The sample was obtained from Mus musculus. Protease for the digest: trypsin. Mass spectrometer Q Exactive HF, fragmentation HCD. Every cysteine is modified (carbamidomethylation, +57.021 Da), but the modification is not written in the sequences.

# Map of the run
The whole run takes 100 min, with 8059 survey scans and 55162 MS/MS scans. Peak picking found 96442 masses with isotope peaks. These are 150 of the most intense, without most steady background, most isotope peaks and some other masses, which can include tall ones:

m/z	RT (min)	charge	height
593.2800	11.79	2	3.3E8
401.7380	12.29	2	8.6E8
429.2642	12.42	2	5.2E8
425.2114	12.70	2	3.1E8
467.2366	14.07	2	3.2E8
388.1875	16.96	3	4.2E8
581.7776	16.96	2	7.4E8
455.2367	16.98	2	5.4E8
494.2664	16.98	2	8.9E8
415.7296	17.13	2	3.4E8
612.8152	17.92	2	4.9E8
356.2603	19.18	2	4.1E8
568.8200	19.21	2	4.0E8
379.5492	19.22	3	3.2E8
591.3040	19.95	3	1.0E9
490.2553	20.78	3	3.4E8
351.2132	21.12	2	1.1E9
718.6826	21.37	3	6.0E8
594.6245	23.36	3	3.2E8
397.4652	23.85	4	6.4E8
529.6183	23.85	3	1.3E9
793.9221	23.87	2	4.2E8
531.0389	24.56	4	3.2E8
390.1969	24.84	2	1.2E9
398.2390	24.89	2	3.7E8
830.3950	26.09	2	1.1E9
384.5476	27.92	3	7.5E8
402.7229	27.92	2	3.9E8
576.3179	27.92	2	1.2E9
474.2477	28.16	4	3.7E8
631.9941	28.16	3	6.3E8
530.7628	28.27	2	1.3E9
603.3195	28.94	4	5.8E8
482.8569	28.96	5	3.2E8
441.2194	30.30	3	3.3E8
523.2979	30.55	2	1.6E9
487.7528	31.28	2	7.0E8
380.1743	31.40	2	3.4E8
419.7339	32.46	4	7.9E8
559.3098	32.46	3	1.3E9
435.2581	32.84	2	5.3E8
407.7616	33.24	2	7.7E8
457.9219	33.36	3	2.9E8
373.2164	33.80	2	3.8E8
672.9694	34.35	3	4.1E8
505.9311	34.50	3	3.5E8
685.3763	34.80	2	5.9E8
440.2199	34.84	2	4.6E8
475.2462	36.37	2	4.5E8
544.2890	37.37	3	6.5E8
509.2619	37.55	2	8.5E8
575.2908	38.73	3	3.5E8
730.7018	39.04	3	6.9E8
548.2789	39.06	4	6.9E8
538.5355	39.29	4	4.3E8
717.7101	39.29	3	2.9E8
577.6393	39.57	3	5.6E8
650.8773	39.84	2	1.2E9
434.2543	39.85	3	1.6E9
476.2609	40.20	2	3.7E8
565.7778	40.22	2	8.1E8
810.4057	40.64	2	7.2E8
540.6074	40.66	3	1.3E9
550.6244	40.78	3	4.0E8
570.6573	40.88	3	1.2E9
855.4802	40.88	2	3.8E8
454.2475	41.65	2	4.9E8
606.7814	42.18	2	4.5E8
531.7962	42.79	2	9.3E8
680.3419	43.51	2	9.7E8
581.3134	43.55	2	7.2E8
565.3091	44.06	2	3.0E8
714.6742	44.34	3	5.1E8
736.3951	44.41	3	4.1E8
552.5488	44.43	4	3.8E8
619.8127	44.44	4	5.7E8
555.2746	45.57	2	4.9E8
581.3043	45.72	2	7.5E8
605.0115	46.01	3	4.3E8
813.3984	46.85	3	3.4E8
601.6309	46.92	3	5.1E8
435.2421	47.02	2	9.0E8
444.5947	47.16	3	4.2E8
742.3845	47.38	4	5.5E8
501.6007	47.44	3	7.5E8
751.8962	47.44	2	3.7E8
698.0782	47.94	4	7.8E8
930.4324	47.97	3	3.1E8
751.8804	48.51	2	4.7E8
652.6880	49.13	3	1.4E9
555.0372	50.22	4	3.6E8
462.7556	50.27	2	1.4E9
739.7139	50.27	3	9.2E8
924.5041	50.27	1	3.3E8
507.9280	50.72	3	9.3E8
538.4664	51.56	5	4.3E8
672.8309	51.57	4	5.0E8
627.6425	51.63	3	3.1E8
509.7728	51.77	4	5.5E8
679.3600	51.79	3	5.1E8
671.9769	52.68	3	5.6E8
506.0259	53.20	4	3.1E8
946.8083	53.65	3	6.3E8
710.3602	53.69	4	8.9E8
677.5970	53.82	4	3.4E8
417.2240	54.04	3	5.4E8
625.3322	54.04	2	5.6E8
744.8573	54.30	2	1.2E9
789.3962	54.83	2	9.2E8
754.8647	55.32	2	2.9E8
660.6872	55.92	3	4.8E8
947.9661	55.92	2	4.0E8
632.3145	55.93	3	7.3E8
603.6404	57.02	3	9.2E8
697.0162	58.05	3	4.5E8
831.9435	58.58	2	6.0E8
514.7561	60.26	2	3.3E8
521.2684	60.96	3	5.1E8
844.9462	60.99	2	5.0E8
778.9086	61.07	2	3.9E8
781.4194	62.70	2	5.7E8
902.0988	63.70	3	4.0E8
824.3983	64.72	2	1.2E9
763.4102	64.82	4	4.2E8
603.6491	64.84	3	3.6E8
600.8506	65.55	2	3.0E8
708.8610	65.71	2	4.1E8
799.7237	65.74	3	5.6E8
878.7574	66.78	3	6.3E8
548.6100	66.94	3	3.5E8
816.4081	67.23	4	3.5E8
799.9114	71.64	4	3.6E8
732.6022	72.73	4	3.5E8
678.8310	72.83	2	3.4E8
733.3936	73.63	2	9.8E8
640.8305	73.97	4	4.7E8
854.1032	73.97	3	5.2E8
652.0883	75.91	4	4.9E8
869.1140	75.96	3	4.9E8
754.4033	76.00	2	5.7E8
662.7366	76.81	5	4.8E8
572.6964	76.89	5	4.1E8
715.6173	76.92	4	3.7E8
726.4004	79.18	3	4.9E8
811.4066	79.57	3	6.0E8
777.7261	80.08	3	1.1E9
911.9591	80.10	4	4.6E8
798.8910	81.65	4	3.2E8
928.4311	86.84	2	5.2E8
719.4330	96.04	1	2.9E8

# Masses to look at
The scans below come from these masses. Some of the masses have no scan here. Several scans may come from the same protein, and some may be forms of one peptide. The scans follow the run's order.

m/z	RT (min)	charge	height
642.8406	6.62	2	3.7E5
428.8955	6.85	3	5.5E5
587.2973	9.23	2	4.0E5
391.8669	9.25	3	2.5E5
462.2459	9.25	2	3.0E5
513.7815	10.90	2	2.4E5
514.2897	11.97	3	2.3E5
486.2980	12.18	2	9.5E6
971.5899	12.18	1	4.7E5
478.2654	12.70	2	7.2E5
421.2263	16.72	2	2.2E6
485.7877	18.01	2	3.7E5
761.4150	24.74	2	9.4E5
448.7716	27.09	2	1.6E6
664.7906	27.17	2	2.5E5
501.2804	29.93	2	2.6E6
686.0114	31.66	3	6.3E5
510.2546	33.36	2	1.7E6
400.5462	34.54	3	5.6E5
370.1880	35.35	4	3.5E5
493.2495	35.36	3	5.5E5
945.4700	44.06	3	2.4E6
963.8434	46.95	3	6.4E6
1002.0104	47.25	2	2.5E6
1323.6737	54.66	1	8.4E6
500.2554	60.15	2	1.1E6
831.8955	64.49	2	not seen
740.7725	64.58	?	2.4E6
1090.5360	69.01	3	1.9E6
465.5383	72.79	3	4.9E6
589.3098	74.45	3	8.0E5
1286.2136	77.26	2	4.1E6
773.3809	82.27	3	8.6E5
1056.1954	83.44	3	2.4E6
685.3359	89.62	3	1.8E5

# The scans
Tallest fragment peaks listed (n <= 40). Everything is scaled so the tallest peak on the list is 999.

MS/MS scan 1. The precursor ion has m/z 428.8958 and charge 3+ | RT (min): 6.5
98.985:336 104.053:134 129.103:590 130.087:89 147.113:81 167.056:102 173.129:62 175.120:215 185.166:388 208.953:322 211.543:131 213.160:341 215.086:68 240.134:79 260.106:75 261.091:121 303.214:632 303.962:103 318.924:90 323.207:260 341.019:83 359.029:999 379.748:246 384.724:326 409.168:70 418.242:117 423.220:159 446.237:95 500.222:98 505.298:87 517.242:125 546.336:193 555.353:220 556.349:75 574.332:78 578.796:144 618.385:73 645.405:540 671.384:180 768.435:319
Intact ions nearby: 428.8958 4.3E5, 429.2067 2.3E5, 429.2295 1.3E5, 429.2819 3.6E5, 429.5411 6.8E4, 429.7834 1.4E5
Call: KGAMEPPKGNQK
Match confidence: confident, 99%
From: Myomesin-1 (Myom1, Q62234)
Fragment annotation:
immonium M: 104.05
y1-H2O: 129.10
y1-NH3: 130.09
y1: 147.11
b3-NH3: 240.13
int(GAM): 260.11
int(PPK): 323.21
y7 2+: 384.72
prec-NH3 3+: 423.22
y4: 446.24
b5-NH3: 500.22
b5: 517.24
y5: 574.33
y11 2+: 578.80
y6: 671.38
y7: 768.44
Likely interfering peptide: VLVKDKR, 2+, precursor 429.28. Ions: y1 175.12, b2 213.16, y2 303.21, y3 418.24, y4 546.34, b5 555.35, y5 645.41

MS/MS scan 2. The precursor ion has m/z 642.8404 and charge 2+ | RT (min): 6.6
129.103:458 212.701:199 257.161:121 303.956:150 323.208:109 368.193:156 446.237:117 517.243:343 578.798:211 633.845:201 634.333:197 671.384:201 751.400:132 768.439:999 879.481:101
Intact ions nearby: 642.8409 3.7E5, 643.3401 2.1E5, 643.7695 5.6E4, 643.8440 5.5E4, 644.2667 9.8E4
The same neutral mass as scan 1, at another charge and at about the same time. Recurring here: that scan's b5, y4, y6, y7 and y11 2+.
Call: KGAMEPPKGNQK
Match confidence: fairly confident, 90%
From: Myomesin-1 (Myom1, Q62234)
Fragment annotation:
y1-H2O: 129.10
b3: 257.16
int(PPK): 323.21
y4: 446.24
b5: 517.24
y11 2+: 578.80
prec-H2O 2+: 633.85
prec-NH3 2+: 634.33
y6: 671.38
y7-NH3: 751.40
y7: 768.44
y8-H2O: 879.48

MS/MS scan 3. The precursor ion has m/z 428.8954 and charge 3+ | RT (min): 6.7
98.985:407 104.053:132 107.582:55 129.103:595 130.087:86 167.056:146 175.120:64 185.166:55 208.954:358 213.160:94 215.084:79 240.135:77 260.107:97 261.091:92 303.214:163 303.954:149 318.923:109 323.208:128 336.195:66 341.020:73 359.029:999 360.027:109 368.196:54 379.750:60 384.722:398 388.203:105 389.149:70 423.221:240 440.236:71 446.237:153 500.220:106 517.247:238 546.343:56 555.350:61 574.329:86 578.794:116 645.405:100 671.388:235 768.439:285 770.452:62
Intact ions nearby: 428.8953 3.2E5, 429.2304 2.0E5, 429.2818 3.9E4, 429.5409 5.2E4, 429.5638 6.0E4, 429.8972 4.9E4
Same precursor as scan 1 and at about the same time. Recurring here: scan 1's b5, y4, y5, y6, y7, y7 2+ and y11 2+.
Call: KGAMEPPKGNQK
Match confidence: confident, 99%
From: Myomesin-1 (Myom1, Q62234)
Fragment annotation:
immonium M: 104.05
y1-H2O: 129.10
y1-NH3: 130.09
b3-NH3: 240.14
int(GAM): 260.11
int(PPK): 323.21
y6 2+: 336.20
y7 2+: 384.72
b4: 388.20
int(GAME): 389.15
prec-NH3 3+: 423.22
y8-H2O 2+: 440.24
y4: 446.24
b5-NH3: 500.22
b5: 517.25
y5: 574.33
y11 2+: 578.79
y6: 671.39
y7: 768.44

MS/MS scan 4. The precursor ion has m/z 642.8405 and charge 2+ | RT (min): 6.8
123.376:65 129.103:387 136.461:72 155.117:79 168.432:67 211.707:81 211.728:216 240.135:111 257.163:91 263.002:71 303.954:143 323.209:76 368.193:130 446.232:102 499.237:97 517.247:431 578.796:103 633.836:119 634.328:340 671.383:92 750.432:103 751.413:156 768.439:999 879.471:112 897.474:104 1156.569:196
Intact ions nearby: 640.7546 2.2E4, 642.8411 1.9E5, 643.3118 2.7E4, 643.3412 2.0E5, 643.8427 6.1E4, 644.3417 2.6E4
Same precursor as scan 2 and at about the same time. Recurring here: scan 2's b3, b5, y4, y6, y7 and y11 2+.
Call: KGAMEPPKGNQK
Match confidence: confident, 99%
From: Myomesin-1 (Myom1, Q62234)
Fragment annotation:
y1-H2O: 129.10
b3-NH3: 240.14
b3: 257.16
int(PPK): 323.21
y4: 446.23
b5-H2O: 499.24
b5: 517.25
y11 2+: 578.80
prec-H2O 2+: 633.84
prec-NH3 2+: 634.33
y6: 671.38
y7-NH3: 751.41
y7: 768.44
y8-H2O: 879.47
y8: 897.47
y11: 1156.57

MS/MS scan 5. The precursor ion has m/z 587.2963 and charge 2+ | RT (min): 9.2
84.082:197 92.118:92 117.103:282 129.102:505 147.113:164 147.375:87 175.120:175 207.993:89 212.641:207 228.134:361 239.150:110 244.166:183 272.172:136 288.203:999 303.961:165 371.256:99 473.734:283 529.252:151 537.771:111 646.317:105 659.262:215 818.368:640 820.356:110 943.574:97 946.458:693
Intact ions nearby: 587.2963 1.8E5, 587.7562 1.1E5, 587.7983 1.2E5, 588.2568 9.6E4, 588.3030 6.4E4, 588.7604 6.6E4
Call: VQKGDENDIR
Match confidence: confident, 99%
From: Protein ATP1B4 (Atp1b4, Q99ME6)
Fragment annotation:
immonium K-NH3: 84.08
y1: 175.12
b2: 228.13
y2: 288.20
y8 2+: 473.73
y9-NH3 2+: 529.25
y9 2+: 537.77
y5: 646.32
y7: 818.37
y8: 946.46

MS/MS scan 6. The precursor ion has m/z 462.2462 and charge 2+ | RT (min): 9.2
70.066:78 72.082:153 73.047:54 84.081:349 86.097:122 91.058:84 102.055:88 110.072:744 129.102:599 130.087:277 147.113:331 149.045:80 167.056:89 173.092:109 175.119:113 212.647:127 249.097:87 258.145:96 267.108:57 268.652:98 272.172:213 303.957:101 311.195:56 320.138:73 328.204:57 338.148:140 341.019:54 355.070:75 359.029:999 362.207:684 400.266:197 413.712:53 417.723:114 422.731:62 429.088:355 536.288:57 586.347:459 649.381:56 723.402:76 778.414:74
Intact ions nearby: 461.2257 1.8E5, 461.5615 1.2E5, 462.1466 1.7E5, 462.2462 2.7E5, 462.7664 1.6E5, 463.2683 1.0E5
Call: AEHWKPR
Match confidence: confident, 99%
From: Pre-B-cell leukemia transcription factor-interacting protein 1 (Pbxip1, Q3TVI8)
Fragment annotation:
immonium P: 70.07
immonium K-NH3: 84.08
immonium E: 102.06
immonium H: 110.07
a2: 173.09
y1: 175.12
y2: 272.17
b3-H2O: 320.14
b3: 338.15
y5 2+: 362.21
y3: 400.27
y6-H2O 2+: 417.72
y4: 586.35
y5: 723.40

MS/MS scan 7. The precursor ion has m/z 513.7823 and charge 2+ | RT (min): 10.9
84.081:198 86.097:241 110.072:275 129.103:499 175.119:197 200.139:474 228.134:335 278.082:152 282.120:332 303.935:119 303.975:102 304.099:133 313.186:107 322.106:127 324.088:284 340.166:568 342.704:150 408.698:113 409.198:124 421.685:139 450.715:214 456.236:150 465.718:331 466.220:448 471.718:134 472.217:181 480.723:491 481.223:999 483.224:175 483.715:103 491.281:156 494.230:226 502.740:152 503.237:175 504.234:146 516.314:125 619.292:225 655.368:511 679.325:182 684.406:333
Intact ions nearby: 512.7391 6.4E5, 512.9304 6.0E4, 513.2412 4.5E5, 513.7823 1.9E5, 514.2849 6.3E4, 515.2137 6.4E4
Call: NLDPAPSKGK
Match confidence: fairly confident, 90%
From: Solute carrier family 37 (glucose-6-phosphate transporter), member 4 (Slc37a4, A0A1L1SUI3)
Fragment annotation:
immonium K-NH3: 84.08
immonium L/I: 86.10
y1-H2O: 129.10
a2: 200.14
b2: 228.13
y7 2+: 342.70
b5-NH3: 494.23
y5: 516.31
y7: 684.41

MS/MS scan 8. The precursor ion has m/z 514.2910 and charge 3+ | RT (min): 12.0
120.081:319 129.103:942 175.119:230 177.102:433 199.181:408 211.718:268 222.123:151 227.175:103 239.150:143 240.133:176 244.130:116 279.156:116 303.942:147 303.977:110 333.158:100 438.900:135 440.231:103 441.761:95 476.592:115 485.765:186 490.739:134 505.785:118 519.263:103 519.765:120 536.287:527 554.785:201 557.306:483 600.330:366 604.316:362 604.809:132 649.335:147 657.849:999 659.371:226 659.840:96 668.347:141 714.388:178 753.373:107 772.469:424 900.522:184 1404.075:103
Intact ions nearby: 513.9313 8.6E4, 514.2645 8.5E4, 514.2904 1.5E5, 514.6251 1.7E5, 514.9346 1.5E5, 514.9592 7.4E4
Call: LLDKTTVSHNTRR
Match confidence: confident, 99%
From: NADH-cytochrome b5 reductase 1 (Cyb5r1, Q9DB73)
Fragment annotation:
y1: 175.12
a2: 199.18
b2: 227.18
y11 3+: 438.90
y12 3+: 476.59
y8 2+: 485.77
y9 2+: 536.29
y10 2+: 600.33
y11-NH3 2+: 649.34
y11 2+: 657.85
y12 2+: 714.39
y6-NH3: 753.37

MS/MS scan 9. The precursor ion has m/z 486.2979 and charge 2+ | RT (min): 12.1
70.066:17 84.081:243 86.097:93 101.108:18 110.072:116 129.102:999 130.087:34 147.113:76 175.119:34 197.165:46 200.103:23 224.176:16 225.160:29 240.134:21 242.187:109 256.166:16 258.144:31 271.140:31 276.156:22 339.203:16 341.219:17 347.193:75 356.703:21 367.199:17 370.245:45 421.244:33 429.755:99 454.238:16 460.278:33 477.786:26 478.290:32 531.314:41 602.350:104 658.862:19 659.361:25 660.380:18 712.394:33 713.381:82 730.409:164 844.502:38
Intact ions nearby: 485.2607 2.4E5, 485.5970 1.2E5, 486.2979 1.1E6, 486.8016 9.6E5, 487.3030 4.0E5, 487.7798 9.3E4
Call: LKQAAIAEK
Match confidence: confident, 99%
From: Myomesin-1 (Myom1, Q62234)
Fragment annotation:
immonium K-NH3: 84.08
immonium L/I: 86.10
immonium K: 101.11
y1-H2O: 129.10
y1-NH3: 130.09
y1: 147.11
b2-H2O: 224.18
b2-NH3: 225.16
b2: 242.19
int(AAI): 256.17
y2-H2O: 258.14
int(QAA): 271.14
y2: 276.16
y3: 347.19
y7-H2O 2+: 356.70
b3: 370.25
y8-NH3 2+: 421.24
y8 2+: 429.76
y4: 460.28
prec-NH3 2+: 477.79
y5: 531.31
y6: 602.35
y7-H2O: 712.39
y7-NH3: 713.38
y7: 730.41

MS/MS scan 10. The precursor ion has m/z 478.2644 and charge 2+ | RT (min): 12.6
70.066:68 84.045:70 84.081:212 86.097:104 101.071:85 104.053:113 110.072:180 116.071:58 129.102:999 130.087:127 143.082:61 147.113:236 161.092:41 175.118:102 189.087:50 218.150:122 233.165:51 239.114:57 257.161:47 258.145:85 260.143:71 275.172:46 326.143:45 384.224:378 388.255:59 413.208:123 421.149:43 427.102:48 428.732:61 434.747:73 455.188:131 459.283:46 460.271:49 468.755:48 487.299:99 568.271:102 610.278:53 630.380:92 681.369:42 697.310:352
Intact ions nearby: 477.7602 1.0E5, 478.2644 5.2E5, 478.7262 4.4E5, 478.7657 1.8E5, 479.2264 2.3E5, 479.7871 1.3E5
Call: STHEILQK
Match confidence: confident, 99%
From: Phosphorylase b kinase regulatory subunit beta (Phkb, Q7TSH2)
Fragment annotation:
immonium E-H2O: 84.05
immonium K-NH3: 84.08
immonium L/I: 86.10
immonium Q: 101.07
immonium H: 110.07
y1-H2O: 129.10
y1-NH3: 130.09
y1: 147.11
a2: 161.09
b2: 189.09
y2-H2O: 257.16
y2-NH3: 258.15
y2: 275.17
b3: 326.14
y6 2+: 384.22
y3: 388.26
y7 2+: 434.75
b4: 455.19
b5: 568.27
y5: 630.38

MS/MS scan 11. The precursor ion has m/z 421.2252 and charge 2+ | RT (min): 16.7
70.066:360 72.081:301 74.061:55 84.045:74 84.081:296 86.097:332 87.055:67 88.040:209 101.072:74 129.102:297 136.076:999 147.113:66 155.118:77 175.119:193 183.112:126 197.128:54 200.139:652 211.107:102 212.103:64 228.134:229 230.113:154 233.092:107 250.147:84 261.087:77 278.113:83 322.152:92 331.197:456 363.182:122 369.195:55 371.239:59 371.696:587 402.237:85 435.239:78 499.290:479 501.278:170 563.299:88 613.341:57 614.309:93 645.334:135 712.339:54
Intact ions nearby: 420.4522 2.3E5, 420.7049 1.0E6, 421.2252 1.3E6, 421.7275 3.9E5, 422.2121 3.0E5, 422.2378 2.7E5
Against scan 7, this peptide measures about 185.11 Da lighter. The peaks in common include that scan's b2. Shifted by that mass, divided by the ion's charge: scan 7's y5 to 331.20 (y3 here), y7 to 499.29 (y5 here), y7 2+ to 250.15 (y5 2+ here).
Call: NLDPAPSK
Match confidence: confident, 99%
From: Solute carrier family 37 (glucose-6-phosphate transporter), member 4 (Slc37a4, A0A1L1SUI3)
Fragment annotation:
immonium P: 70.07
immonium K-NH3: 84.08
immonium L/I: 86.10
a1: 87.06
immonium D: 88.04
y1-H2O: 129.10
y1: 147.11
a2: 200.14
b2-NH3: 211.11
b2: 228.13
y5 2+: 250.15
y3: 331.20
y4: 402.24
y5: 499.29
y6: 614.31

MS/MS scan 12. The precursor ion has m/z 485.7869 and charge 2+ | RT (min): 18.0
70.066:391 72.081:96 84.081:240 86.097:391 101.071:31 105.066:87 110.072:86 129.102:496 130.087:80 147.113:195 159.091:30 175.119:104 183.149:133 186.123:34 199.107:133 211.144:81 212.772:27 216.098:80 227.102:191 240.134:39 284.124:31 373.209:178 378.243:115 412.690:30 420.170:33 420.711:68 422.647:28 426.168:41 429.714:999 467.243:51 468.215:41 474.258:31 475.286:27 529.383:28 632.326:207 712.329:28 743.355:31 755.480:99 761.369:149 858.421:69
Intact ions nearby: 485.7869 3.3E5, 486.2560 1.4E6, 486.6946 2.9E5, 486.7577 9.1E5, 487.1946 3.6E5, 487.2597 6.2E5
Call: SQPELLRK
Match confidence: fairly confident, 90%
From: Kelch-like protein 40 (Klhl40, Q9D783)
Fragment annotation:
immonium P: 70.07
immonium K-NH3: 84.08
immonium L/I: 86.10
immonium Q: 101.07
y1-H2O: 129.10
y1-NH3: 130.09
y1: 147.11
b2: 216.10
y6 2+: 378.24
y4: 529.38
y6: 755.48
Likely interfering peptide: LPEGTTPEK, 2+, precursor 486.26. Ions: b2 211.14, y3 373.21, y4 474.26, y6 632.33, y7 761.37, y8 858.42

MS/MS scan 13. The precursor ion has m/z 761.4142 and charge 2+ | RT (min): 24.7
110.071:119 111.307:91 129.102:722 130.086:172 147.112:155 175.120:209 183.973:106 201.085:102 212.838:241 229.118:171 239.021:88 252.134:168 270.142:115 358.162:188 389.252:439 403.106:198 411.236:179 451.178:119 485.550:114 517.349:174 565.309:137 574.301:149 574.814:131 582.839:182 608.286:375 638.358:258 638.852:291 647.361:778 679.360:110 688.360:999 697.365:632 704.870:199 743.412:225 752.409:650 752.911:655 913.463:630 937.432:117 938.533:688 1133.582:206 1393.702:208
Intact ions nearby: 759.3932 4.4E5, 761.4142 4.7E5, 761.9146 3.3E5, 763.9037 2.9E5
Call: no peptide assigned

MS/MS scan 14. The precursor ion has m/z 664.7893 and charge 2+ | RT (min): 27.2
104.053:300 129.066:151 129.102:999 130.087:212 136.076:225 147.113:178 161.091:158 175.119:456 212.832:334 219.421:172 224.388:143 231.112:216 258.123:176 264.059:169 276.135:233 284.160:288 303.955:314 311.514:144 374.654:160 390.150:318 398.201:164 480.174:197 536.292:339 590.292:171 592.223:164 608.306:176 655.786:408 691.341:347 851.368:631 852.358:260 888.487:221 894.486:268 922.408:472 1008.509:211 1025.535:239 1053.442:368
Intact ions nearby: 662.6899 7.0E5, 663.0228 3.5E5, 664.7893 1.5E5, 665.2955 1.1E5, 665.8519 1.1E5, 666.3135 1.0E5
Call: QFMACTQASER
Match confidence: confident, 99%
From: DCN1-like protein 2 (Dcun1d2, Q8BZJ7)
Fragment annotation:
immonium M: 104.05
y1: 175.12
b2-H2O: 258.12
b2: 276.14
b3-NH3: 390.15
y5: 590.29
prec-H2O 2+: 655.79
y6: 691.34
y7: 851.37
y8: 922.41
y9: 1053.44

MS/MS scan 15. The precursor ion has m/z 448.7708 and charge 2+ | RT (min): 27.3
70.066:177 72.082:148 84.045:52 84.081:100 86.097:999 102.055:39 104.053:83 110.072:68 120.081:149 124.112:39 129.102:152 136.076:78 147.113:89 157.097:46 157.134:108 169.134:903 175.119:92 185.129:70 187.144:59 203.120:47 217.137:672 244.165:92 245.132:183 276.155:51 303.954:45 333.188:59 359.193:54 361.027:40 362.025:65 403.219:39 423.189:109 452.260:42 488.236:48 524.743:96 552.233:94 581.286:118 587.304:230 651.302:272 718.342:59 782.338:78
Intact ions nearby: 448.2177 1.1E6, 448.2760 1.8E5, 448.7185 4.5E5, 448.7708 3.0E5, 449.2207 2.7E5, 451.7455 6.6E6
Call: LAFIAHPK
Match confidence: confident, 99%
From: Large ribosomal subunit protein eL29 (Rpl29, P47915)
Fragment annotation:
immonium P: 70.07
immonium K-NH3: 84.08
immonium L/I: 86.10
immonium H: 110.07
immonium F: 120.08
y1-H2O: 129.10
y1: 147.11
a2: 157.13
b2: 185.13
y2: 244.17
y4: 452.26
Likely interfering peptide: LMVEM[Oxidation]EK, 2+, precursor 448.22. Ions: b2 245.13, y2 276.16, y3 423.19, y4 552.23, y5 651.30, y6 782.34

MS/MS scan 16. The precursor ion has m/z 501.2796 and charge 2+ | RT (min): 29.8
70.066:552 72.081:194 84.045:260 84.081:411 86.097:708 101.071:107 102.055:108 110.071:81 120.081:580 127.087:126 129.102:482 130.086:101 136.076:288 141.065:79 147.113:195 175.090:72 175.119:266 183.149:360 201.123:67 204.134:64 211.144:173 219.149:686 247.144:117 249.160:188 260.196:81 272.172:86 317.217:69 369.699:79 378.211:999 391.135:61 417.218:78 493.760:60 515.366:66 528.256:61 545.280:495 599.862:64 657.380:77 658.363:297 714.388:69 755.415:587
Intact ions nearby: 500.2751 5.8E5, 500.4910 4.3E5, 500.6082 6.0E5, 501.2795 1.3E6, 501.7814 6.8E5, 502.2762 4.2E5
Call: FVPLQNQR
Match confidence: confident, 99%
From: Phosphorylase b kinase regulatory subunit beta (Phkb, Q7TSH2)
Fragment annotation:
immonium P: 70.07
immonium V: 72.08
immonium Q-NH3: 84.05
immonium L/I: 86.10
immonium Q: 101.07
immonium F: 120.08
y1: 175.12
int(PL-CO): 183.15
int(PL): 211.14
a2: 219.15
b2: 247.14
y6-NH3 2+: 369.70
y6 2+: 378.21
y3: 417.22
y4-NH3: 528.26
y4: 545.28
y5: 658.36
y6: 755.42

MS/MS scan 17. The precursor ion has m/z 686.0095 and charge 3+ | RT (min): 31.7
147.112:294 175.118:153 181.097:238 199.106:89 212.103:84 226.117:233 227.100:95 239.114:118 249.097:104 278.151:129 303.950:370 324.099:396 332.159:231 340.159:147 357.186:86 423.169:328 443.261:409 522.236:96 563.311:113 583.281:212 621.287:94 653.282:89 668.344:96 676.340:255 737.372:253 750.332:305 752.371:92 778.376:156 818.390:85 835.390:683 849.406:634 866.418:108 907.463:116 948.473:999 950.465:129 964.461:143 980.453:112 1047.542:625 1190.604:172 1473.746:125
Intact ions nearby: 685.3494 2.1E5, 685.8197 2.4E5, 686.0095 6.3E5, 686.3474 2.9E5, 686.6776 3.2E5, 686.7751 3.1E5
Call: KNNPEPWNKLGPNEQYK
Match confidence: fairly confident, 90%
From: Cytochrome c oxidase subunit NDUFA4 (Ndufa4, Q62425)
Fragment annotation:
y1: 147.11
int(PE-CO): 199.11
int(NP): 212.10
b2-NH3: 226.12
int(PE): 227.10
b6-NH3 2+: 332.16
b3-NH3: 340.16
b3: 357.19
b5: 583.28
y12 2+: 737.37
int(PEPWNK): 752.37
y6: 778.38
y7: 835.39
b7: 866.42
y8: 948.47
y16 2+: 964.46
b8: 980.45
y10: 1190.60
y12: 1473.75
Likely interfering peptide: YCVVVENSTGSR, 2+, precursor 685.82. Ions: y1 175.12, b2 324.10, b3 423.17, b4 522.24, y7 750.33, y8 849.41, y10 1047.54

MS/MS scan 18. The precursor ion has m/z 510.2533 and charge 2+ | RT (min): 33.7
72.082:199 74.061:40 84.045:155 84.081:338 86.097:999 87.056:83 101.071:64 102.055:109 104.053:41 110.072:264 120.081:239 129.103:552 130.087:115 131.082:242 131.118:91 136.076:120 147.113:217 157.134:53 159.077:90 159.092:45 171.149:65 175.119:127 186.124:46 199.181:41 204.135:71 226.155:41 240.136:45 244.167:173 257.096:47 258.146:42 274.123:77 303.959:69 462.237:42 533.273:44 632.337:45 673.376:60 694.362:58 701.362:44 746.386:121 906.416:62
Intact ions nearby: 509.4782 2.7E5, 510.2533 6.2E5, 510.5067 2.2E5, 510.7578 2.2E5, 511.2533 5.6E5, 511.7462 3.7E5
Call: ICNGISMPK
Match confidence: confident, 99%
From: Fibronectin type III and SPRY domain-containing protein 2 (Fsd2, Q8BZ52)
Fragment annotation:
immonium K-NH3: 84.08
immonium L/I: 86.10
immonium N: 87.06
immonium M: 104.05
y1-H2O: 129.10
y1-NH3: 130.09
y1: 147.11
y2-H2O: 226.16
int(GIS-H2O): 240.14
y2: 244.17
int(GIS): 258.15
b2: 274.12
y4: 462.24
y6: 632.34
y7: 746.39
y8: 906.42

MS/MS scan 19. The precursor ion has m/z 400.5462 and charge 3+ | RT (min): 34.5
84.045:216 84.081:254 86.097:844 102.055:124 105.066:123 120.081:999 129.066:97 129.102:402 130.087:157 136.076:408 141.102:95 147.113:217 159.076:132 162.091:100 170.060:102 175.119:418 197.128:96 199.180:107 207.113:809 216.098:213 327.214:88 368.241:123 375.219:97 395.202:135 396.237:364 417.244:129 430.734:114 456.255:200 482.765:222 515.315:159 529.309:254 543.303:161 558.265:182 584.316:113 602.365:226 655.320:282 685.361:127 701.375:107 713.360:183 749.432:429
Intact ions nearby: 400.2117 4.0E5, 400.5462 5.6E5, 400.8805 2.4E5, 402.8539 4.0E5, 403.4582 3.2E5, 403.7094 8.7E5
Call: RAPAFPYGYR selected as M+2
Match confidence: confident, 99%
From: Protein ATP1B4 (Atp1b4, Q99ME6)
Fragment annotation:
immonium F: 120.08
immonium Y: 136.08
y1: 175.12
a4: 368.24
y3: 395.20
b4: 396.24
b5: 543.30
y4: 558.27
y5: 655.32

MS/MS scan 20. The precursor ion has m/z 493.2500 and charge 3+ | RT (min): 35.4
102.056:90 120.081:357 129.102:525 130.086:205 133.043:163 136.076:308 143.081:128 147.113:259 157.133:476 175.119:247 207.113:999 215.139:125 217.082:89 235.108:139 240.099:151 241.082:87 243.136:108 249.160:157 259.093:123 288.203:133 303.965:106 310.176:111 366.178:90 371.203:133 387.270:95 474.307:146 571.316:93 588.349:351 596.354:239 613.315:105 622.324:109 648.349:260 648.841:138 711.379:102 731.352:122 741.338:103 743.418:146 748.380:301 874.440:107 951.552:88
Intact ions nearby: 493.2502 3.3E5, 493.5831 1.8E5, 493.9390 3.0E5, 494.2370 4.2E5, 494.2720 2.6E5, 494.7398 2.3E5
Call: SFEELEFPKHSK
Match confidence: fairly confident, 90%
From: Phosphorylase b kinase regulatory subunit beta (Phkb, Q7TSH2)
Fragment annotation:
immonium E: 102.06
immonium F: 120.08
y1-H2O: 129.10
y1-NH3: 130.09
y1: 147.11
a2: 207.11
b2: 235.11
y3: 371.20
y5: 596.35
y10-H2O 2+: 613.32
y10 2+: 622.32
y6: 743.42

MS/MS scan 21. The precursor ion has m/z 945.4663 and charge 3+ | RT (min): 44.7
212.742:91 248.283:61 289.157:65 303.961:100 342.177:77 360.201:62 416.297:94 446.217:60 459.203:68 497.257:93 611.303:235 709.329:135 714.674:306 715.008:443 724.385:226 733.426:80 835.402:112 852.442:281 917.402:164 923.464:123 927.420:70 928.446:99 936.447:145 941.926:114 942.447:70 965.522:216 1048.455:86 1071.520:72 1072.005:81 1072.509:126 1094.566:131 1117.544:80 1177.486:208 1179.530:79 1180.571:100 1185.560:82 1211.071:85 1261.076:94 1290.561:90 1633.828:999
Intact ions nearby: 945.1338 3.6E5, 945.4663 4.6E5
Call: KMEGDLNEMEIQLSQANRIASEAQK selected as M+1
Match confidence: tentative, 55%
From: Myosin-6 (Myh6, Q02566), if the peptide is right
Fragment annotation:
b8 2+: 459.20
b8: 917.40
b9: 1048.46
y19-H2O 2+: 1071.52
y19-NH3 2+: 1072.01
y19-NH3 2+ 13C: 1072.51
b10: 1177.49
b11: 1290.56

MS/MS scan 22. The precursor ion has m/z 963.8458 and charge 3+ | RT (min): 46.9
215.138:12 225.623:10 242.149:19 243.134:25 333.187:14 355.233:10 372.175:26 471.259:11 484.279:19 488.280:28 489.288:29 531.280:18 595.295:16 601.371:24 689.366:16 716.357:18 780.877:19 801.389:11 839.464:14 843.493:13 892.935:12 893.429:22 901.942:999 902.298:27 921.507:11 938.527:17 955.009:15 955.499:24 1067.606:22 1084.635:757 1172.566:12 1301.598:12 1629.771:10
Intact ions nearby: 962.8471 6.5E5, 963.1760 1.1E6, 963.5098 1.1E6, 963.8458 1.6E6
Call: no peptide assigned

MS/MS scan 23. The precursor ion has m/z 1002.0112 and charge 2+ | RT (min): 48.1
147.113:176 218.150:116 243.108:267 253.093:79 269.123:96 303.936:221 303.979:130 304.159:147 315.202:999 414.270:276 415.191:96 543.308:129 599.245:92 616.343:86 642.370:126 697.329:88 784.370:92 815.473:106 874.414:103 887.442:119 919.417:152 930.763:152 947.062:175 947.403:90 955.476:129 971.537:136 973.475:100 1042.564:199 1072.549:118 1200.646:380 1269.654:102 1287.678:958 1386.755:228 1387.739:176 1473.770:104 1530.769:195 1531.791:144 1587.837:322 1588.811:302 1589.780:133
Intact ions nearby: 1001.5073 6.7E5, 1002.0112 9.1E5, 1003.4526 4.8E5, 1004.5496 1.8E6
Call: none found
Some peaks fit a peptide that may have been co-isolated: ATNQGGSVSGTASLEVEVPAK, 2+, precursor 1001.51. Ions: y1 147.11, y2 218.15, y3 315.20, y4 414.27, b4 415.19, y9 971.54, y12 1200.65, y13 1287.68, y14 1386.76, y15 1473.77

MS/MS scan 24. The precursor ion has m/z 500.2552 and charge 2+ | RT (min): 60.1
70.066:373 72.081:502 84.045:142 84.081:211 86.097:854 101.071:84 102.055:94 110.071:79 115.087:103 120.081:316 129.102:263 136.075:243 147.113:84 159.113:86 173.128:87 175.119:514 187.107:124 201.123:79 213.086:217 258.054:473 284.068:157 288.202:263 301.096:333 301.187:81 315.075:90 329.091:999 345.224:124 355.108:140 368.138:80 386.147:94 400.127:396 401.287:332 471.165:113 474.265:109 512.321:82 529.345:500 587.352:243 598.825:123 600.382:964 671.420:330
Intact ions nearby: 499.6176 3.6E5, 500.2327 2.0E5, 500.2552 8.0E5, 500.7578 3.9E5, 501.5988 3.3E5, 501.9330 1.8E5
Call: [Gln->pyro-Glu]-QCAQQILR
Match confidence: tentative, 50%
Competing matches: [Gln->pyro-Glu]-QCQAQILR [tentative, 45%]
The peaks leave doubt about the order of one residue pair.
From: Coiled-coil domain-containing protein 71 (Ccdc71, Q8VEG0), if the peptide is right
Fragment annotation (best match):
a1: 84.05
immonium L/I: 86.10
immonium Q: 101.07
y1: 175.12
y2: 288.20
y3: 401.29
b4: 471.17
y4-NH3: 512.32
y4: 529.35

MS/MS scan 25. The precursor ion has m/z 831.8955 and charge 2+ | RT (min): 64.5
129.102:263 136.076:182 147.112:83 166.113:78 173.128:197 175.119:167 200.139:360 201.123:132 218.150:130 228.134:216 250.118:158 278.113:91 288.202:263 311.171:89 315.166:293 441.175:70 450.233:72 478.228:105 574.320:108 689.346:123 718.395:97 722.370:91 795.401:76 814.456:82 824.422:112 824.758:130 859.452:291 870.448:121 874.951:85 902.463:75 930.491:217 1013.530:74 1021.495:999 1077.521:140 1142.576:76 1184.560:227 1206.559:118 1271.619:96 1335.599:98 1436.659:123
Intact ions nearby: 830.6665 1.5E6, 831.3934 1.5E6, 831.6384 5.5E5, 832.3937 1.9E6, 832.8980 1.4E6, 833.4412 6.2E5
Call: SINYYPESASFDLR selected as M+1
Match confidence: confident, 99%
From: Protein ATP1B4 (Atp1b4, Q99ME6)
Fragment annotation:
immonium Y: 136.08
a2: 173.13
y1: 175.12
int(IN-CO): 200.14
b2: 201.12
int(IN): 228.13
int(NY-CO): 250.12
int(NY): 278.11
y2: 288.20
b3: 315.17
int(NYY): 441.18
a4: 450.23
b4: 478.23
y7: 795.40
y9: 1021.50
y10: 1184.56

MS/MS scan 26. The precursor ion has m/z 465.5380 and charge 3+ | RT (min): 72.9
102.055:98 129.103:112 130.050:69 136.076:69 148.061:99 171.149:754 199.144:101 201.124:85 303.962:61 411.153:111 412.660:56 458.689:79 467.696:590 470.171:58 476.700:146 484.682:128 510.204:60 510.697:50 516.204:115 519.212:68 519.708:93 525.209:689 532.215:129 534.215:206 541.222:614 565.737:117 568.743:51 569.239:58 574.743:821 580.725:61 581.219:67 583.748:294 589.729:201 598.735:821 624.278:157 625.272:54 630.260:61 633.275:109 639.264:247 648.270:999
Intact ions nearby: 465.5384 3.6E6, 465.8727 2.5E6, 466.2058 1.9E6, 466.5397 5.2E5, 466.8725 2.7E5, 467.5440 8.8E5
Call: EVEEAGCWLNTS
Match confidence: tentative, 60%
From: Josephin-2 (Josd2, Q9CR30), if the peptide is right
Fragment annotation:
a1: 102.06
a2: 201.12

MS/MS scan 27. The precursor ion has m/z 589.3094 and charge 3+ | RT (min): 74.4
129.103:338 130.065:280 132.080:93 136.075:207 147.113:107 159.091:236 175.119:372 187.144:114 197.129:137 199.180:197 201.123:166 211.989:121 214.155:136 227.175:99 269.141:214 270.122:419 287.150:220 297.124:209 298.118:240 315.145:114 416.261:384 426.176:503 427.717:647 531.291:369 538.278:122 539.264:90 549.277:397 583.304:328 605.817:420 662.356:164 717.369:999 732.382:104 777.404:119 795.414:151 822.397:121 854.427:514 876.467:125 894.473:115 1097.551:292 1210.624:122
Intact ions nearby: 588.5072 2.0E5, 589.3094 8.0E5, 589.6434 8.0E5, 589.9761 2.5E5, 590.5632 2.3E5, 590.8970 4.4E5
Call: QWQLLGSVHWDLQR
Match confidence: confident, 99%
From: Pre-B-cell leukemia transcription factor-interacting protein 1 (Pbxip1, Q3TVI8)
Fragment annotation:
immonium W: 159.09
y1: 175.12
int(LL-CO): 199.18
int(LL): 227.18
a2: 287.15
b2-NH3: 298.12
b2: 315.15
y3: 416.26
b3-NH3: 426.18
y6 2+: 427.72
y4: 531.29
b4-H2O: 538.28
b4-NH3: 539.26
y9 2+: 549.28
prec-H2O 3+: 583.30
y10 2+: 605.82
y11 2+: 662.36
y5: 717.37
b12 2+: 732.38
b7-H2O: 795.41
y6: 854.43
b8-H2O: 894.47
y9: 1097.55
y10: 1210.62

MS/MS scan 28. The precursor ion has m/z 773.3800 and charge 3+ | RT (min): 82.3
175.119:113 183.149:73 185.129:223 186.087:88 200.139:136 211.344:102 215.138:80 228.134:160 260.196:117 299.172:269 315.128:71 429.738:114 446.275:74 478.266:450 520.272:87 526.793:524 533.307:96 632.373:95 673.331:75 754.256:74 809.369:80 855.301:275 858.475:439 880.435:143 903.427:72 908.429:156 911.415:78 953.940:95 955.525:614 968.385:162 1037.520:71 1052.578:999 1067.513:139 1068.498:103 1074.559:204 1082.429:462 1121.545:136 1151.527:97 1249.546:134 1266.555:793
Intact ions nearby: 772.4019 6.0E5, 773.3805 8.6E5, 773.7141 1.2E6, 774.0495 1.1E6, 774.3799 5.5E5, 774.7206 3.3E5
Call: none found

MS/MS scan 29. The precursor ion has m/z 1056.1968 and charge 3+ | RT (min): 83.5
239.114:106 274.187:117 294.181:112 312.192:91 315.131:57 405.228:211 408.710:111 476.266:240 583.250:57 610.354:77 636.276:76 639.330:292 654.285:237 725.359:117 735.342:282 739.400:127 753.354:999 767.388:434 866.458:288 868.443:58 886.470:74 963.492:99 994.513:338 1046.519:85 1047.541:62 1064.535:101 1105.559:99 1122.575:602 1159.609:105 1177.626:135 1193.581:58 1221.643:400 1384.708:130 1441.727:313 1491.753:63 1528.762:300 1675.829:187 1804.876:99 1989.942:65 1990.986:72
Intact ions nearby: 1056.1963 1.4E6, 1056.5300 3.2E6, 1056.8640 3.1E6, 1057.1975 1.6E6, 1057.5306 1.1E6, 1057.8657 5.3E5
Call: THTQDAVPLTLGQEFSGYVQQVQYAMVR
Match confidence: confident, 99%
From: Fumarate hydratase, mitochondrial (Fh, P97807)
Fragment annotation:
b2: 239.11
y2: 274.19
int(PLT-H2O): 294.18
int(PLT): 312.19
int(QDA): 315.13
y3: 405.23
y4: 476.27
b5: 583.25
int(PLTLGQ): 610.35
b6-H2O: 636.28
y5: 639.33
b6: 654.29
a7: 725.36
b7-H2O: 735.34
b7: 753.35
y6: 767.39
y7: 866.46
b9: 963.49
y8: 994.51
b10: 1064.54
y9: 1122.58
b11-H2O: 1159.61
b11: 1177.63
y10: 1221.64
y11: 1384.71
y12: 1441.73
b14: 1491.75
y13: 1528.76
y14: 1675.83
y15: 1804.88
y17: 1989.94

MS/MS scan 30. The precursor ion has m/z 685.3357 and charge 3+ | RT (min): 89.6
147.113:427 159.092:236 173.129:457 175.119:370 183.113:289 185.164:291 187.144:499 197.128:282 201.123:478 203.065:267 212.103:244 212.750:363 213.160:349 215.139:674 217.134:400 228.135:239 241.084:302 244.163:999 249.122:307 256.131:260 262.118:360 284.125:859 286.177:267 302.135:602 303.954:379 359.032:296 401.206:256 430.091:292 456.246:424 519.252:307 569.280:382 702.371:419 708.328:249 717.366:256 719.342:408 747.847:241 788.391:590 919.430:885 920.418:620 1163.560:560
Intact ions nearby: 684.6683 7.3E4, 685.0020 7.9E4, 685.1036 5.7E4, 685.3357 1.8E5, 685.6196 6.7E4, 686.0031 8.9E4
Call: no confident match

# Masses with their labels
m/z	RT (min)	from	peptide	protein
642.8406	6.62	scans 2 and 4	KGAMEPPKGNQK	Myom1
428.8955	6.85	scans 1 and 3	KGAMEPPKGNQK	Myom1
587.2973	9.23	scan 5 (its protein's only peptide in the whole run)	VQKGDENDIR	Atp1b4 (rests on one peptide)
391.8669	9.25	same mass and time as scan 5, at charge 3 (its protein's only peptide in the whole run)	VQKGDENDIR	Atp1b4 (rests on one peptide)
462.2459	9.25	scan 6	AEHWKPR	Pbxip1
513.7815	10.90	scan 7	NLDPAPSKGK	Slc37a4
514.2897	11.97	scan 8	LLDKTTVSHNTRR	Cyb5r1
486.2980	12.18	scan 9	LKQAAIAEK	Myom1
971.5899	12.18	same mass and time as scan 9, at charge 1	LKQAAIAEK	Myom1
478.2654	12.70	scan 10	STHEILQK	Phkb
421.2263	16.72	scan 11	NLDPAPSK	Slc37a4
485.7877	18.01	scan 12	SQPELLRK	Klhl40
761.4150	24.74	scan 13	unlabelled	-
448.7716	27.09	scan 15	LAFIAHPK	Rpl29
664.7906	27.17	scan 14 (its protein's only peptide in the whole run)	QFMACTQASER	Dcun1d2 (rests on one peptide)
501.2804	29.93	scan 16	FVPLQNQR	Phkb
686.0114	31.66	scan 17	KNNPEPWNKLGPNEQYK	Ndufa4
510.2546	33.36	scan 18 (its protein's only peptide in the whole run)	ICNGISMPK	Fsd2 (rests on one peptide)
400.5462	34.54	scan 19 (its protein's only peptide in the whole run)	RAPAFPYGYR selected as M+2	Atp1b4 (rests on one peptide)
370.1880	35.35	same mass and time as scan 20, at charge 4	SFEELEFPKHSK	Phkb
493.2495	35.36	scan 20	SFEELEFPKHSK	Phkb
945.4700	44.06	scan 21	KMEGDLNEMEIQLSQANRIASEAQK selected as M+1 (uncertain)	Myh6, if the peptide is right
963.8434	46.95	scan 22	unlabelled	-
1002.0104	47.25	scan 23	unlabelled	-
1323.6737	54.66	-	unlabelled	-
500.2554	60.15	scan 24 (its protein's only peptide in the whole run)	[Gln->pyro-Glu]-QCAQQILR (uncertain)	Ccdc71, if the peptide is right (rests on one peptide)
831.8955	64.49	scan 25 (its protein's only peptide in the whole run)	SINYYPESASFDLR selected as M+1	Atp1b4 (rests on one peptide)
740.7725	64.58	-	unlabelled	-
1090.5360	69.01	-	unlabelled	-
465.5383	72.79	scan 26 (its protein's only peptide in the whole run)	EVEEAGCWLNTS (uncertain)	Josd2, if the peptide is right (rests on one peptide)
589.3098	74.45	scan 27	QWQLLGSVHWDLQR	Pbxip1
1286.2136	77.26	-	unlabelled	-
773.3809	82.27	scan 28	unlabelled	-
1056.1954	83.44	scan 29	THTQDAVPLTLGQEFSGYVQQVQYAMVR	Fh
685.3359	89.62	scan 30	unlabelled	-

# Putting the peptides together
- Scans 1, 2, 3, 4 and 9: 2 peptides of Myomesin-1 (Myom1, Q62234). These scans cover residues 1543-1551 and 1654-1665 of its 1667 residues.
- Scans 5, 19 and 25: 3 peptides of Protein ATP1B4 (Atp1b4, Q99ME6). These scans cover residues 9-18 and 270-293 of its 356 residues.
- Scans 6 and 27: 2 peptides of Pre-B-cell leukemia transcription factor-interacting protein 1 (Pbxip1, Q3TVI8). These scans cover residues 401-414 and 488-494 of its 727 residues.
- Scans 7 and 11: 2 peptides of Solute carrier family 37 (glucose-6-phosphate transporter), member 4 (Slc37a4, A0A1L1SUI3). These scans cover residues 198-207 of its 450 residues.
- Scans 10, 16 and 20: 3 peptides of Phosphorylase b kinase regulatory subunit beta (Phkb, Q7TSH2). These scans cover residues 462-469, 676-687 and 715-722 of its 1085 residues.